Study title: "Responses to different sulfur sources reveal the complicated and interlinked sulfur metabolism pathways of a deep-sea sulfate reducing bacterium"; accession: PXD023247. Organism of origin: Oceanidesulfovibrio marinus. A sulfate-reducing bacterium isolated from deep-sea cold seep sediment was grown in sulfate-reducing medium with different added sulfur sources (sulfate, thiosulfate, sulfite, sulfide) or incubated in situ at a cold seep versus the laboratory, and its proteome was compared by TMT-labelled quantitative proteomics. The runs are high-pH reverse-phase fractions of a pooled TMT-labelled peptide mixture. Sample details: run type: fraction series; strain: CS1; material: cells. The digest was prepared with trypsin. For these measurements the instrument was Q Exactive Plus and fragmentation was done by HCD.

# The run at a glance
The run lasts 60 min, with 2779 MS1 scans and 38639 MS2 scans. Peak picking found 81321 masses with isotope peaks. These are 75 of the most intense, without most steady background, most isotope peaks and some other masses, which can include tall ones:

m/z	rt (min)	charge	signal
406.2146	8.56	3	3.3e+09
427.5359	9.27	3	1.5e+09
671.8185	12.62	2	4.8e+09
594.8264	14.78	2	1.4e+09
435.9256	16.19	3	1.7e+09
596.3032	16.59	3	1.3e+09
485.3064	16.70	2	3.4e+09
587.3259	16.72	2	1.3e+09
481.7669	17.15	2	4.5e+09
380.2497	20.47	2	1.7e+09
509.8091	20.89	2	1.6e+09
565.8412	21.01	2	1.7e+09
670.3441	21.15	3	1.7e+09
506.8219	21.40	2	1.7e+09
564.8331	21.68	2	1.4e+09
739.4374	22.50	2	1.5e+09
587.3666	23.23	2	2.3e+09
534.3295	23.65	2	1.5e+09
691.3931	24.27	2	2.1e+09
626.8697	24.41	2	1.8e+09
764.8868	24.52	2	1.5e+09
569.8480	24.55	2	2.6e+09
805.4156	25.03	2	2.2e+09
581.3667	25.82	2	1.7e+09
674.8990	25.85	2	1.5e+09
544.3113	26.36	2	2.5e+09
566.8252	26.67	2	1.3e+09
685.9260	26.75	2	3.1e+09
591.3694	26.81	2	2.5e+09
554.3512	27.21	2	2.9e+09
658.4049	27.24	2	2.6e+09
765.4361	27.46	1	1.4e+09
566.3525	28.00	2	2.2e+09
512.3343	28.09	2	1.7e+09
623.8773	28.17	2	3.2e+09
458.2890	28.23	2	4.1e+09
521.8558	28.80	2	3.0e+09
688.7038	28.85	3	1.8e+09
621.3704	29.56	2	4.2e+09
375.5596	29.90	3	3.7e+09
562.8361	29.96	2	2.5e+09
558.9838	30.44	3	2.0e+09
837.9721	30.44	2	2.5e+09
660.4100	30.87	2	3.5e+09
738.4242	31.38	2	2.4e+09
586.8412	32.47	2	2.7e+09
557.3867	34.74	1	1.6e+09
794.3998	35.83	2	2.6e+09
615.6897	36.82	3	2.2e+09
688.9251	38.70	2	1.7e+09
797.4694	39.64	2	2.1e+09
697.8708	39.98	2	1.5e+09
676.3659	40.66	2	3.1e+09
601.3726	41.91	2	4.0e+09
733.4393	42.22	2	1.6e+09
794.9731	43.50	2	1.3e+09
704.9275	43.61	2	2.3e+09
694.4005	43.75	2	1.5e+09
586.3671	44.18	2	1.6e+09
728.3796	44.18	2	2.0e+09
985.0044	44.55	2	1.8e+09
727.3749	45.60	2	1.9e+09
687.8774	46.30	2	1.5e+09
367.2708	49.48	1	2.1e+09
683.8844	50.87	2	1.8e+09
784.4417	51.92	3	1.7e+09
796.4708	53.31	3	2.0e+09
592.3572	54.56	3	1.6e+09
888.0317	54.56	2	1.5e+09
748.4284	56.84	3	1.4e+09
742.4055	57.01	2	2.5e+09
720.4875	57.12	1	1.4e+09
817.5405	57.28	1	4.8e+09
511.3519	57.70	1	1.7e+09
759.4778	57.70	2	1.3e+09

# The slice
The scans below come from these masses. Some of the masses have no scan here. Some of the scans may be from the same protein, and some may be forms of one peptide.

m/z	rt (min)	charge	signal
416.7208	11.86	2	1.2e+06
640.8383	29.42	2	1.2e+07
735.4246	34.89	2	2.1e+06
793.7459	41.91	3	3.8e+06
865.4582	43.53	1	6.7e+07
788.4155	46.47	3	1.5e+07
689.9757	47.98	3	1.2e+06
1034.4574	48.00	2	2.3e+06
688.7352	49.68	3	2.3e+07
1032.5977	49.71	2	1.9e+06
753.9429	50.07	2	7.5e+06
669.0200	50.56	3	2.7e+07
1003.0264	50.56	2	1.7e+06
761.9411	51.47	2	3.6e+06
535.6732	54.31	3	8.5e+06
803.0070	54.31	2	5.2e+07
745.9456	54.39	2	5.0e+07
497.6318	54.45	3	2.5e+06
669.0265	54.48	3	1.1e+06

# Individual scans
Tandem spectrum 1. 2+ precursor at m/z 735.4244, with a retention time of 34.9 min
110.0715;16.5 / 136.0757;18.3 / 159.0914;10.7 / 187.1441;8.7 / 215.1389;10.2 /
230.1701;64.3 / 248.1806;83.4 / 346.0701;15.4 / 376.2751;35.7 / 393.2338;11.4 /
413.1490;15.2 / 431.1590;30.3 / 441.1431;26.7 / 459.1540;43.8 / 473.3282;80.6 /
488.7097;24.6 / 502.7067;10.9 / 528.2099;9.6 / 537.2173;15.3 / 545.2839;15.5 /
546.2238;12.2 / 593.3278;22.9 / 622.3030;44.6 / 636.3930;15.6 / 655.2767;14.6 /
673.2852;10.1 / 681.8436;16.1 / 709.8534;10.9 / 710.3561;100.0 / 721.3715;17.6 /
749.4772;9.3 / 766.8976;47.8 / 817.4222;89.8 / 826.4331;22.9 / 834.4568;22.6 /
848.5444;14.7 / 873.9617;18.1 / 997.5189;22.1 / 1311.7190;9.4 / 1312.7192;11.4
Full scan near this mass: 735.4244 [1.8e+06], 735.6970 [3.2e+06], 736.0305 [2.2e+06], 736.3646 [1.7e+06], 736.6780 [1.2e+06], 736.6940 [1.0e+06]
Candidates:
* [+229.1629]-YNDVLYPK[+229.1629] | confident
From: RelA/SpoT domain-containing protein (E8L03_09400, A0ABX6NEV4)
Assigned peaks: 376.2751 -> y1, 473.3282 -> y2, 636.3930 -> y3, 749.4772 -> y4, 848.5444 -> y5, 393.2338 -> b1, 622.3030 -> b3, 721.3715 -> b4, 834.4568 -> b5, 997.5189 -> b6, 817.4222 -> b5-NH3, 136.0757 -> immonium Y, 230.1701 -> tag ion

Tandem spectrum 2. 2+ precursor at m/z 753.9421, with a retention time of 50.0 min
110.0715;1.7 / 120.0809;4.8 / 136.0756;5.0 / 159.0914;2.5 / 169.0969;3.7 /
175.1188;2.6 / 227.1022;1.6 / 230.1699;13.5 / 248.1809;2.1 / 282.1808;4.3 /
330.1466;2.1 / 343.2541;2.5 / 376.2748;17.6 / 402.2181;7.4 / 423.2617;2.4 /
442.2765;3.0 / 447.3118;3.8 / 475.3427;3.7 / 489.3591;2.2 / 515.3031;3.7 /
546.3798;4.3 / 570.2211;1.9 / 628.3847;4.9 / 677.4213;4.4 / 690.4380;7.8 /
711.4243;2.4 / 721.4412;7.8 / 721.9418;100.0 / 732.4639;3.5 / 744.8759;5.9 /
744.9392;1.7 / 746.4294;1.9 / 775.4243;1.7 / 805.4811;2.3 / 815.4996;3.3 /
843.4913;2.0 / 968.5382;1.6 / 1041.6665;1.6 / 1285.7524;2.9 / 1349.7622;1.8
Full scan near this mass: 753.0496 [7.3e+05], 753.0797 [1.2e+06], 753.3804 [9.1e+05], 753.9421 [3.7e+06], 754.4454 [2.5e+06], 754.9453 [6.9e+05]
Candidates:
* [+229.1629]-GDLLM[+15.9949]WAVK[+229.1629] | confident
From: Efflux RND transporter periplasmic adaptor subunit (DQK91_01460, A0A6P1ZQ27)
Assigned peaks: 376.2748 -> y1, 475.3427 -> y2, 546.3798 -> y3, 732.4639 -> y4, 402.2181 -> b2, 515.3031 -> b3, 628.3847 -> b4, 775.4243 -> b5, 815.4996 -> y5-CH4SO, 1041.6665 -> y7-CH4SO, 711.4243 -> b5-CH4SO, 968.5382 -> b7-CH4SO, 721.9418 -> precursor-CH4SO++, 744.9392 -> precursor-H2O++, 159.0914 -> immonium W, 230.1699 -> tag ion

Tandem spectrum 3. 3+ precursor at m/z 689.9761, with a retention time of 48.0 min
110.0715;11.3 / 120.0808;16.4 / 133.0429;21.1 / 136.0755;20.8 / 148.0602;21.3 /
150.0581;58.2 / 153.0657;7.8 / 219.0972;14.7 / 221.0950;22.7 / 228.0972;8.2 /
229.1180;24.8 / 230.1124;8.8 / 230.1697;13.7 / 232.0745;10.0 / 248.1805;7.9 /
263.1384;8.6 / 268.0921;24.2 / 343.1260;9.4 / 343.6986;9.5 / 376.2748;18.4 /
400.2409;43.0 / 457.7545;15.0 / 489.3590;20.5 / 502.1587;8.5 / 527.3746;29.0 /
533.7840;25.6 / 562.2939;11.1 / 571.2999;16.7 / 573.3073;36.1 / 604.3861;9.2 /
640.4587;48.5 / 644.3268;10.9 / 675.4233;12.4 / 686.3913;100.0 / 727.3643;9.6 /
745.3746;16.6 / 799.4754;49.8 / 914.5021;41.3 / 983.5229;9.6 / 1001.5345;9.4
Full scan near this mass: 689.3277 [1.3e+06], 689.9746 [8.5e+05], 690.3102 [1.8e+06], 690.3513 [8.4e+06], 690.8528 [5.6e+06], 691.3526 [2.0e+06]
Candidates:
* [+229.1629]-LLALPEC[+57.0215]DC[+57.0215]C[+57.0215]VEC[+57.0215]AE | tentative
From: TraR/DksA family transcriptional regulator (DQK91_11790, A0A6P1ZF72), if the peptide is right
Assigned peaks: 148.0602 -> y1, 219.0972 -> y2, 527.3746 -> b3, 640.4587 -> b4, 133.0429 -> immonium C(cam), 230.1697 -> tag ion

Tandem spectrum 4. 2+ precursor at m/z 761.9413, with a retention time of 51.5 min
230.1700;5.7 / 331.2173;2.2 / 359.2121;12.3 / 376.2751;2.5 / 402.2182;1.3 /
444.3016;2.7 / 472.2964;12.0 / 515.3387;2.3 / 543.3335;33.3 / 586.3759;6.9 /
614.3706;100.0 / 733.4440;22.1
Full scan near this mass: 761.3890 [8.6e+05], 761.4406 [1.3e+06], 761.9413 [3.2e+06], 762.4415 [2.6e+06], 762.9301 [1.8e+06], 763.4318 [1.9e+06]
Candidates:
* [+229.1629]-GDLLMW[+31.9898]AVK[+229.1629] | doubtful
* [+229.1629]-GDLLM[+31.9898]WAVK[+229.1629] | doubtful
The fragments leave the site open.
From: Efflux RND transporter periplasmic adaptor subunit (DQK91_01460, A0A6P1ZQ27), if the peptide is right
Assigned peaks (first sequence): 376.2751 -> y1, 402.2182 -> b2, 230.1700 -> tag ion

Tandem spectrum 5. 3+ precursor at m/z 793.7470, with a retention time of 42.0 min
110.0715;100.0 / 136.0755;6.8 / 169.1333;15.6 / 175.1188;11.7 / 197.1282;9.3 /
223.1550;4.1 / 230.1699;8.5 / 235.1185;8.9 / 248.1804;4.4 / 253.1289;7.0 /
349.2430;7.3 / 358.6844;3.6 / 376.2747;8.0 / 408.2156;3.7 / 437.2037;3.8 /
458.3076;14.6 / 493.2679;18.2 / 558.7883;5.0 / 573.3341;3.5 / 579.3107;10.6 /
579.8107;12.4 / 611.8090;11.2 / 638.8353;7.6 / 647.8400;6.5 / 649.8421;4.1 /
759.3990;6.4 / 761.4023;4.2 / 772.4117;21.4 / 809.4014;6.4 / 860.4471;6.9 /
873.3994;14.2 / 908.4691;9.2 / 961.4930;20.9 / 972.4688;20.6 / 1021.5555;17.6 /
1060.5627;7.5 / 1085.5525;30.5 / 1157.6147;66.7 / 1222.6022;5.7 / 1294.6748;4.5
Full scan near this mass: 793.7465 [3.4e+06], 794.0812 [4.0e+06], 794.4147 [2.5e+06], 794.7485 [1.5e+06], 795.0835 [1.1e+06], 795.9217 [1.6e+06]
Candidates:
* [+229.1629]-FM[+15.9949]GYEVLHPVTTGEDAVLR | confident
From: HD domain-containing protein (DQK91_10215, A0A6P1ZKZ5)
Assigned peaks: 175.1188 -> y1, 458.3076 -> y4, 573.3341 -> y5, 759.3990 -> y7, 860.4471 -> y8, 961.4930 -> y9, 1060.5627 -> y10, 1157.6147 -> y11, 579.3107 -> y11++, 1294.6748 -> y12, 647.8400 -> y12++, 873.3994 -> b5, 972.4688 -> b6, 1085.5525 -> b7, 1222.6022 -> b8, 611.8090 -> b8++, 638.8353 -> y12-H2O++, 809.4014 -> b5-CH4SO, 908.4691 -> b6-CH4SO, 1021.5555 -> b7-CH4SO, 349.2430 -> a1, 772.4117 -> precursor-CH4SO+++, 169.1333 -> internal PV-CO, 197.1282 -> internal PV, 235.1185 -> internal HP, 110.0715 -> immonium H, 136.0755 -> immonium Y, 230.1699 -> tag ion, 579.8107 -> y11++ M+1

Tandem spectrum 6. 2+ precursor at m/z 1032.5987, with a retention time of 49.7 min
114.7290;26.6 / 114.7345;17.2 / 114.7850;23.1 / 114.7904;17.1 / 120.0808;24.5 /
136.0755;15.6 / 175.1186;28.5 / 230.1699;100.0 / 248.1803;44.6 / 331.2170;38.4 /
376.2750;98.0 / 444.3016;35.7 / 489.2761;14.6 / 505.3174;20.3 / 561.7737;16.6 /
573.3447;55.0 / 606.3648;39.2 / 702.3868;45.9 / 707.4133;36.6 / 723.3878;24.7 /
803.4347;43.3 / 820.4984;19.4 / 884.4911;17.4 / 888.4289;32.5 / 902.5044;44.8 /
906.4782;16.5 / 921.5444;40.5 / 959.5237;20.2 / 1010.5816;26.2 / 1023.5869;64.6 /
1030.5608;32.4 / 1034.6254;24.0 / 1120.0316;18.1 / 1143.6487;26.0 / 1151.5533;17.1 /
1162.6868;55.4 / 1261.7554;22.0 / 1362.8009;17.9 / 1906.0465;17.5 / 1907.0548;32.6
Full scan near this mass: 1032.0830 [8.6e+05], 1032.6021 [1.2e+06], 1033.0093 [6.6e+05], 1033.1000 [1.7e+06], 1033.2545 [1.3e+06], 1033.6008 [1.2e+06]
Candidates:
* [+229.1629]-TLEETVGALTLTTEK[+229.1629] | confident
From: HD domain-containing protein (DQK91_10215, A0A6P1ZKZ5)
Assigned peaks: 376.2750 -> y1, 505.3174 -> y2, 606.3648 -> y3, 707.4133 -> y4, 820.4984 -> y5, 921.5444 -> y6, 1034.6254 -> y7, 1162.6868 -> y9, 1261.7554 -> y10, 1362.8009 -> y11, 331.2170 -> b1, 444.3016 -> b2, 573.3447 -> b3, 702.3868 -> b4, 803.4347 -> b5, 902.5044 -> b6, 959.5237 -> b7, 1030.5608 -> b8, 1143.6487 -> b9, 884.4911 -> b6-H2O, 1023.5869 -> precursor-H2O++, 230.1699 -> tag ion

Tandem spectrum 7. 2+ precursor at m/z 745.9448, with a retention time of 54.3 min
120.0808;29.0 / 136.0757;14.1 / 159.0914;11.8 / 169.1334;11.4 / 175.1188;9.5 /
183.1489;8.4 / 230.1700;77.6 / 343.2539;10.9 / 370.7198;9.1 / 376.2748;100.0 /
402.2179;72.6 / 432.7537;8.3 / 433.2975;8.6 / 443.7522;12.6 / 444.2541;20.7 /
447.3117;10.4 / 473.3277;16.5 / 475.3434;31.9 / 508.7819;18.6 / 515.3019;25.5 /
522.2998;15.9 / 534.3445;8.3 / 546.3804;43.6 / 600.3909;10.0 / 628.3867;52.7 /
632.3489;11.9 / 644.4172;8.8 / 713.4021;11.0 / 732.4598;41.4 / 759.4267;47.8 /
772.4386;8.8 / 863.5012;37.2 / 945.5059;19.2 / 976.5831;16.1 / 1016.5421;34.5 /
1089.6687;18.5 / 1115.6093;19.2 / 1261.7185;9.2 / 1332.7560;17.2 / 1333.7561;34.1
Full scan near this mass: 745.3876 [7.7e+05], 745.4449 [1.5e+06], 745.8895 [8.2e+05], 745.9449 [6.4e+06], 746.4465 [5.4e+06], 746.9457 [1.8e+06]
Against scan 2, this peptide measures about 15.99 Da lighter. Shared peaks include scan 2's b2, b3, b4, y1, y2, y3 and y4. Shifted by that mass: that scan's b5 to 759.4267.
Candidates:
* [+229.1629]-GDLLMWAVK[+229.1629] | confident
From: Efflux RND transporter periplasmic adaptor subunit (DQK91_01460, A0A6P1ZQ27)
Assigned peaks: 376.2748 -> y1, 475.3434 -> y2, 546.3804 -> y3, 732.4598 -> y4, 863.5012 -> y5, 976.5831 -> y6, 1089.6687 -> y7, 402.2179 -> b2, 515.3019 -> b3, 628.3867 -> b4, 759.4267 -> b5, 945.5059 -> b6, 1016.5421 -> b7, 1115.6093 -> b8, 600.3909 -> a4, 159.0914 -> immonium W, 230.1700 -> tag ion

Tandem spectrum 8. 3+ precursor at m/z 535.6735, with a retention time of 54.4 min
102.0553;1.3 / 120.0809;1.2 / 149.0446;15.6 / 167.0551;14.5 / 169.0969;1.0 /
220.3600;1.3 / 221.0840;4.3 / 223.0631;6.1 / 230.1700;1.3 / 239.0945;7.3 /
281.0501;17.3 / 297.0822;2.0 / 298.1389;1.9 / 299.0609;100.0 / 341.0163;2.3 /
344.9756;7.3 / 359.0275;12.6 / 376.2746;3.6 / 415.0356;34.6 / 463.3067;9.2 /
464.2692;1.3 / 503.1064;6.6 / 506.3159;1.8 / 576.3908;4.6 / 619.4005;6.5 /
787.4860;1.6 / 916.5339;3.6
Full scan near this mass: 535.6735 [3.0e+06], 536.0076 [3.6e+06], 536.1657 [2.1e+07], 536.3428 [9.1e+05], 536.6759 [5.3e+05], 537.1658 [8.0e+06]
Candidates:
* [+229.1629]-IYIPAEILSK[+229.1629] | fairly confident
From: HD domain-containing protein (DQK91_10215, A0A6P1ZKZ5)
Assigned peaks: 376.2746 -> y1, 463.3067 -> y2, 576.3908 -> y3, 506.3159 -> b2, 619.4005 -> b3, 787.4860 -> b5, 916.5339 -> b6, 102.0553 -> immonium E, 230.1700 -> tag ion

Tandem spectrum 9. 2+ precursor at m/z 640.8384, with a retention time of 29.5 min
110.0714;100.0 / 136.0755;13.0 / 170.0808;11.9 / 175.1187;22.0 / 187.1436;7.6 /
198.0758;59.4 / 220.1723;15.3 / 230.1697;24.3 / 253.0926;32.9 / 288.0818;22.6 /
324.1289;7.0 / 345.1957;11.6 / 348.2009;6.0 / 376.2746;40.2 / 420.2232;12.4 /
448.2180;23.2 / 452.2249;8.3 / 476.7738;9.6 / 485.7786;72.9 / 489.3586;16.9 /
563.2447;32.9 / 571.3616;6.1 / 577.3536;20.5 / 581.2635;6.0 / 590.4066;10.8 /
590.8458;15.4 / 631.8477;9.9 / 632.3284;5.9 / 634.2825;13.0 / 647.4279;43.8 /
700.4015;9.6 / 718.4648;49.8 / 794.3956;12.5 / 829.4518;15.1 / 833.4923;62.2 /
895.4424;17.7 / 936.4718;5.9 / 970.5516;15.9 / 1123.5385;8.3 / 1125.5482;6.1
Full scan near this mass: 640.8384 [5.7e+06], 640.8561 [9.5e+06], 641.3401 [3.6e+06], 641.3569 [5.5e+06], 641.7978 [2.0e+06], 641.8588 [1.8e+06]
Candidates:
* [+229.1629]-DILEEYNR | fairly confident
From: RelA/SpoT domain-containing protein (E8L03_09400, A0ABX6NEV4)
Assigned peaks: 175.1187 -> y1, 452.2249 -> y3, 581.2635 -> y4, 936.4718 -> y7, 345.1957 -> b1, 571.3616 -> b3, 700.4015 -> b4, 829.4518 -> b5, 563.2447 -> y4-H2O, 632.3284 -> precursor-NH3++, 136.0755 -> immonium Y, 230.1697 -> tag ion

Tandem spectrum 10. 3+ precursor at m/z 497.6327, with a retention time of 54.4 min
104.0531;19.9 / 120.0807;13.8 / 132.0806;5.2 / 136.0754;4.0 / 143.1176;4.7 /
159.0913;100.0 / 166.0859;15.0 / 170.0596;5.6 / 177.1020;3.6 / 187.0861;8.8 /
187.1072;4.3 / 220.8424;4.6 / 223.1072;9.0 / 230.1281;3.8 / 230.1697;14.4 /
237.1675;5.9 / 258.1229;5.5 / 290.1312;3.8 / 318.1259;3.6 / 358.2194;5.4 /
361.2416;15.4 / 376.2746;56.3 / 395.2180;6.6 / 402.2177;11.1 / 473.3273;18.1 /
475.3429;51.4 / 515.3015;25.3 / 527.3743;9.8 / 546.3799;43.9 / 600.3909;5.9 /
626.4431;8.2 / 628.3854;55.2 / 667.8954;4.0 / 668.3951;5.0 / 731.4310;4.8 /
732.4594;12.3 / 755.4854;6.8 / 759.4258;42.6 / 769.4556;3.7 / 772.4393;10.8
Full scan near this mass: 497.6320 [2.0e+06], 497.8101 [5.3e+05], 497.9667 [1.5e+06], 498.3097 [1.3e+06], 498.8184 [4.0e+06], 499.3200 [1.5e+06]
Same neutral mass as scan 7, in a different charge state and at about the same time. The peaks in common include that scan's b2, b3, b4, b5, y1, y2, y3 and y4.
Candidates:
* [+229.1629]-GDLLMWAVK[+229.1629] | confident
From: Efflux RND transporter periplasmic adaptor subunit (DQK91_01460, A0A6P1ZQ27)
Assigned peaks: 376.2746 -> y1, 475.3429 -> y2, 546.3799 -> y3, 732.4594 -> y4, 402.2177 -> b2, 515.3015 -> b3, 628.3854 -> b4, 759.4258 -> b5, 358.2194 -> y4-NH3++, 600.3909 -> a4, 731.4310 -> a5, 230.1281 -> internal WA-CO, 258.1229 -> internal WA, 290.1312 -> internal MW-CO, 318.1259 -> internal MW, 104.0531 -> immonium M, 159.0913 -> immonium W, 230.1697 -> tag ion

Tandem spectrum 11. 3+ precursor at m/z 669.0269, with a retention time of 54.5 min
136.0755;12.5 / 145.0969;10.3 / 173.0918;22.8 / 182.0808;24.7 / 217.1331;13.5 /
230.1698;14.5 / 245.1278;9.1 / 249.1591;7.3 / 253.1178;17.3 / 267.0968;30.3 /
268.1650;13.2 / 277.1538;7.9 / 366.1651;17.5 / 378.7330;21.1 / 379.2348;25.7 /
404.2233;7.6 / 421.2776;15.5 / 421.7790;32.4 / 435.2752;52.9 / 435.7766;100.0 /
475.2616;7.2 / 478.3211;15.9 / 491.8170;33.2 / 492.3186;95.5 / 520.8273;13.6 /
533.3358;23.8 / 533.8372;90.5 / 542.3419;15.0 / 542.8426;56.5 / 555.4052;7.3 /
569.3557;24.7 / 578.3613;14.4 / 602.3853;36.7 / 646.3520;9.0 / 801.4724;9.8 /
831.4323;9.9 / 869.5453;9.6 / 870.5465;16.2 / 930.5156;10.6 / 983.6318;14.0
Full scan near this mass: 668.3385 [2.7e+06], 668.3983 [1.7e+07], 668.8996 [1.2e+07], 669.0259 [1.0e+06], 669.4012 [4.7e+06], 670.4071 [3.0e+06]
Candidates:
* [+229.1629]-VLLMDEPFGALDAQTR | fairly confident
From: ABC transporter ATP-binding protein (E8L03_10805, A0ABX6NGP8)
Assigned peaks: 404.2233 -> y3, 475.2616 -> y4, 831.4323 -> y8, 555.4052 -> b3, 801.4724 -> b5, 930.5156 -> b6, 230.1698 -> tag ion

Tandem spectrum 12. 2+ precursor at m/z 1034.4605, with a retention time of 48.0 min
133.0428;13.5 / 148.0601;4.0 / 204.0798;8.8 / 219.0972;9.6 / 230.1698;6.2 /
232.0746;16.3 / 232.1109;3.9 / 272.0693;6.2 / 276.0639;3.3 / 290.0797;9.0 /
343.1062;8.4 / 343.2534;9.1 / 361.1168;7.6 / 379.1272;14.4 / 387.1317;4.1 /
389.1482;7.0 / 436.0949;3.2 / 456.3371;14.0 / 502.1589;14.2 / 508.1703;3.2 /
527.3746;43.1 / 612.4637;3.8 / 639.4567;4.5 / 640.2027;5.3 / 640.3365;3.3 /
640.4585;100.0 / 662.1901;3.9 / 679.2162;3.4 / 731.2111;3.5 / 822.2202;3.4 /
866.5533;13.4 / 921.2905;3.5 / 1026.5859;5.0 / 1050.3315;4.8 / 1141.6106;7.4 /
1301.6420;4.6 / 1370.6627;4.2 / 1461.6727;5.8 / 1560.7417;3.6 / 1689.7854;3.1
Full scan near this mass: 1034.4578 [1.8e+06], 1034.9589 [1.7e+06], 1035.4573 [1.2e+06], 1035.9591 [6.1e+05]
Candidates:
* [+229.1629]-LLALPEC[+57.0215]DC[+57.0215]C[+57.0215]VEC[+57.0215]AE | confident
From: TraR/DksA family transcriptional regulator (DQK91_11790, A0A6P1ZF72)
Assigned peaks: 148.0601 -> y1, 219.0972 -> y2, 379.1272 -> y3, 508.1703 -> y4, 343.2534 -> b1, 456.3371 -> b2, 527.3746 -> b3, 640.4585 -> b4, 866.5533 -> b6, 1026.5859 -> b7, 1141.6106 -> b8, 1301.6420 -> b9, 1461.6727 -> b10, 1560.7417 -> b11, 1689.7854 -> b12, 361.1168 -> y3-H2O, 612.4637 -> a4, 204.0798 -> internal C[+57.0215]A-CO, 232.0746 -> internal C[+57.0215]A, 272.0693 -> internal EC[+57.0215]-H2O, 276.0639 -> internal C[+57.0215]D, 290.0797 -> internal EC[+57.0215], 387.1317 -> internal PEC[+57.0215], 389.1482 -> internal C[+57.0215]VE, 436.0949 -> internal C[+57.0215]DC[+57.0215], 502.1589 -> internal PEC[+57.0215]D, 662.1901 -> internal PEC[+57.0215]DC[+57.0215], 822.2202 -> internal PEC[+57.0215]DC[+57.0215]C[+57.0215], 133.0428 -> immonium C(cam), 230.1698 -> tag ion

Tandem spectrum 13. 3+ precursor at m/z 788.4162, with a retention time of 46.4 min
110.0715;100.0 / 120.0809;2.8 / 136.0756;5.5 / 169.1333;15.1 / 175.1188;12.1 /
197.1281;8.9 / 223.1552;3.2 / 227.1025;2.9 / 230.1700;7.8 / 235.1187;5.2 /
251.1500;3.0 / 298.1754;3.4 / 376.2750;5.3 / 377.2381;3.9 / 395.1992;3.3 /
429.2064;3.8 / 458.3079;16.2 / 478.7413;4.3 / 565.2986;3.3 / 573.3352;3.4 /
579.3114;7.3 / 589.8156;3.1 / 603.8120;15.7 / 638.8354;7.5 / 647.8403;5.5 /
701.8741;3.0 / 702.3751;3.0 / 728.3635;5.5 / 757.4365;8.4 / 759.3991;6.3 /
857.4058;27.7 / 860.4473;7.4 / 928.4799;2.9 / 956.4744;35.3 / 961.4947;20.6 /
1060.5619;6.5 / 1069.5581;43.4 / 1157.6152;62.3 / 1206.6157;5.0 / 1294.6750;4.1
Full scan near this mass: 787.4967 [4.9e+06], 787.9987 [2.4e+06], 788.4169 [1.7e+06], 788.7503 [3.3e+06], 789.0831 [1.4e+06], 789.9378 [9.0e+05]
Against scan 5, the neutral mass is about 15.99 Da lighter. Shared peaks include scan 5's y7, y8, y9, y10, y11, y11++, y12 and y12++. Shifted by that mass, divided by the ion's charge: scan 5's b5 to 857.4058, b6 to 956.4744, b7 to 1069.5581, b8 to 1206.6157, b8++ to 603.8120.
Candidates:
* [+229.1629]-FMGYEVLHPVTTGEDAVLR | confident
From: HD domain-containing protein (DQK91_10215, A0A6P1ZKZ5)
Assigned peaks: 175.1188 -> y1, 458.3079 -> y4, 573.3352 -> y5, 702.3751 -> y6, 759.3991 -> y7, 860.4473 -> y8, 961.4947 -> y9, 1060.5619 -> y10, 1157.6152 -> y11, 579.3114 -> y11++, 1294.6750 -> y12, 647.8403 -> y12++, 928.4799 -> y17++, 377.2381 -> b1, 565.2986 -> b3, 728.3635 -> b4, 857.4058 -> b5, 956.4744 -> b6, 1069.5581 -> b7, 1206.6157 -> b8, 603.8120 -> b8++, 701.8741 -> b10++, 638.8354 -> y12-H2O++, 169.1333 -> internal PV-CO, 197.1281 -> internal PV, 223.1552 -> internal LH-CO, 235.1187 -> internal HP, 251.1500 -> internal LH, 298.1754 -> internal PVT, 110.0715 -> immonium H, 120.0809 -> immonium F, 136.0756 -> immonium Y, 230.1700 -> tag ion

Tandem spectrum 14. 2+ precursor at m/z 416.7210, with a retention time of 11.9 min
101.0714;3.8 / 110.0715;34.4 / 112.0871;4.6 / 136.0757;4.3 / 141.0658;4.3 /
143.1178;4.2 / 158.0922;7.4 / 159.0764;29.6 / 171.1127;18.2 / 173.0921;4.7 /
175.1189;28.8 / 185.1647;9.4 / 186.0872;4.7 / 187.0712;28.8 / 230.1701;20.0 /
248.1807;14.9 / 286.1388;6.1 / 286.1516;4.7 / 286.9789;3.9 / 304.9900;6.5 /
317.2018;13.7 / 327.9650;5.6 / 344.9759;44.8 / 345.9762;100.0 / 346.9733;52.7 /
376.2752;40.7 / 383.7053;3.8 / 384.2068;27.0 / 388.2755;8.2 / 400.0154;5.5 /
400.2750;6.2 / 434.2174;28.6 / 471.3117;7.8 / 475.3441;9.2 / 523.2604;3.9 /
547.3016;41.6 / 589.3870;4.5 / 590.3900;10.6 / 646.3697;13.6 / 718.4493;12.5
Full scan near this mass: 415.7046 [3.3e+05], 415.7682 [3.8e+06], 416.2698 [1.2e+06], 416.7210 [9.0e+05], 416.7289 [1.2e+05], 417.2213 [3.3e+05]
Candidates:
* DAVIMQR | fairly confident
From: Efflux RND transporter periplasmic adaptor subunit (DQK91_01460, A0A6P1ZQ27)
Assigned peaks: 175.1189 -> y1, 434.2174 -> y3, 547.3016 -> y4, 646.3697 -> y5, 187.0712 -> b2, 286.1388 -> b3, 158.0922 -> y1-NH3, 286.1516 -> y2-NH3, 159.0764 -> a2, 101.0714 -> immonium Q, 112.0871 -> immonium R-NH3

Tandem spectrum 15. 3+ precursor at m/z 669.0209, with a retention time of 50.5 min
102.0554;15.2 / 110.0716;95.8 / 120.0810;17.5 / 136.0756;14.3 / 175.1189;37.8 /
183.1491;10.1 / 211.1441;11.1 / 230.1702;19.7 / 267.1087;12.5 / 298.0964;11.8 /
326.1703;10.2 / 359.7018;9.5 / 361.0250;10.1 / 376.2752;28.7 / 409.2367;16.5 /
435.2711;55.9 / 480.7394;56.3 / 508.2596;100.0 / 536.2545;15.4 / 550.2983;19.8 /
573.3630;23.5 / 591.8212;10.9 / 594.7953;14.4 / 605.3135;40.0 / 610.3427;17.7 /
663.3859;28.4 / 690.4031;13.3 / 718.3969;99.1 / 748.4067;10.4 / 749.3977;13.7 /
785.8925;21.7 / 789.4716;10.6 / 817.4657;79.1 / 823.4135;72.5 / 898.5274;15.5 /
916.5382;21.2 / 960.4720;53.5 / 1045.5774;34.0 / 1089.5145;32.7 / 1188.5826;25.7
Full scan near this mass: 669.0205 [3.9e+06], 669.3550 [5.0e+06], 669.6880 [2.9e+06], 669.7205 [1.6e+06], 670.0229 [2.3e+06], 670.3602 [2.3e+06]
Candidates:
* [+229.1629]-YDPLVVEHC[+57.0215]LDLFR | confident
From: HD domain-containing protein (DQK91_10215, A0A6P1ZKZ5)
Assigned peaks: 175.1189 -> y1, 435.2711 -> y3, 550.2983 -> y4, 663.3859 -> y5, 823.4135 -> y6, 960.4720 -> y7, 480.7394 -> y7++, 1089.5145 -> y8, 1188.5826 -> y9, 594.7953 -> y9++, 749.3977 -> y12++, 508.2596 -> b2, 605.3135 -> b3, 718.3969 -> b4, 817.4657 -> b5, 916.5382 -> b6, 1045.5774 -> b7, 591.8212 -> b8++, 785.8925 -> b11++, 536.2545 -> y8-H2O++, 898.5274 -> b6-H2O, 690.4031 -> a4, 789.4716 -> a5, 183.1491 -> internal PL-CO, 211.1441 -> internal PL, 267.1087 -> internal EH, 298.0964 -> internal HC[+57.0215], 326.1703 -> internal DPL, 102.0554 -> immonium E, 110.0716 -> immonium H, 120.0810 -> immonium F, 136.0756 -> immonium Y, 230.1702 -> tag ion

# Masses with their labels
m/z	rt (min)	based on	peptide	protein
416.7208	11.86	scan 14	DAVIMQR	Efflux RND transporter periplasmic adaptor subunit (A0A6P1ZQ27)
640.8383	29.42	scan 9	[+229.1629]-DILEEYNR	RelA/SpoT domain-containing protein (A0ABX6NEV4)
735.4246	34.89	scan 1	[+229.1629]-YNDVLYPK[+229.1629]	RelA/SpoT domain-containing protein (A0ABX6NEV4)
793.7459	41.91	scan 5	[+229.1629]-FM[+15.9949]GYEVLHPVTTGEDAVLR	HD domain-containing protein (A0A6P1ZKZ5)
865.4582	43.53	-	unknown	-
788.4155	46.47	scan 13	[+229.1629]-FMGYEVLHPVTTGEDAVLR	HD domain-containing protein (A0A6P1ZKZ5)
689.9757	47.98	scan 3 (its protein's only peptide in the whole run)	[+229.1629]-LLALPEC[+57.0215]DC[+57.0215]C[+57.0215]VEC[+57.0215]AE (uncertain)	TraR/DksA family transcriptional regulator (A0A6P1ZF72), if the peptide is right (rests on one peptide)
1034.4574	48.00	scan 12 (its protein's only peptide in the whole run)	[+229.1629]-LLALPEC[+57.0215]DC[+57.0215]C[+57.0215]VEC[+57.0215]AE	TraR/DksA family transcriptional regulator (A0A6P1ZF72) (rests on one peptide)
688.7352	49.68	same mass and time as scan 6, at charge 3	[+229.1629]-TLEETVGALTLTTEK[+229.1629]	HD domain-containing protein (A0A6P1ZKZ5)
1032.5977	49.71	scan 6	[+229.1629]-TLEETVGALTLTTEK[+229.1629]	HD domain-containing protein (A0A6P1ZKZ5)
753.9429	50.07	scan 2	[+229.1629]-GDLLM[+15.9949]WAVK[+229.1629]	Efflux RND transporter periplasmic adaptor subunit (A0A6P1ZQ27)
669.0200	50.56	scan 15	[+229.1629]-YDPLVVEHC[+57.0215]LDLFR	HD domain-containing protein (A0A6P1ZKZ5)
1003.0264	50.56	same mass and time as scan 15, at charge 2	[+229.1629]-YDPLVVEHC[+57.0215]LDLFR	HD domain-containing protein (A0A6P1ZKZ5)
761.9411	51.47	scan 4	[+229.1629]-GDLLMW[+31.9898]AVK[+229.1629] (only a guess)	Efflux RND transporter periplasmic adaptor subunit (A0A6P1ZQ27), if the peptide is right
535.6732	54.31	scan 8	[+229.1629]-IYIPAEILSK[+229.1629]	HD domain-containing protein (A0A6P1ZKZ5)
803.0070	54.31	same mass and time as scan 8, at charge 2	[+229.1629]-IYIPAEILSK[+229.1629]	HD domain-containing protein (A0A6P1ZKZ5)
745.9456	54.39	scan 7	[+229.1629]-GDLLMWAVK[+229.1629]	Efflux RND transporter periplasmic adaptor subunit (A0A6P1ZQ27)
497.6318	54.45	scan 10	[+229.1629]-GDLLMWAVK[+229.1629]	Efflux RND transporter periplasmic adaptor subunit (A0A6P1ZQ27)
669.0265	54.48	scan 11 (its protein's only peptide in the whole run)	[+229.1629]-VLLMDEPFGALDAQTR	ABC transporter ATP-binding protein (A0ABX6NGP8) (rests on one peptide)

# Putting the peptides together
- Scans 1 and 9: 2 peptides of RelA/SpoT domain-containing protein (E8L03_09400, A0ABX6NEV4). These scans cover residues 350-357 and 399-406 of its 425 residues.
- Scans 2, 7, 10 and 14: 2 peptides of Efflux RND transporter periplasmic adaptor subunit (DQK91_01460, A0A6P1ZQ27). These scans cover residues 303-318 of its 379 residues. Scan 4 may belong here too.
- Scans 5, 6, 8, 13 and 15: 4 peptides of HD domain-containing protein (DQK91_10215, A0A6P1ZKZ5). These scans cover residues 25-43, 271-285, 330-339 and 439-452 of its 459 residues.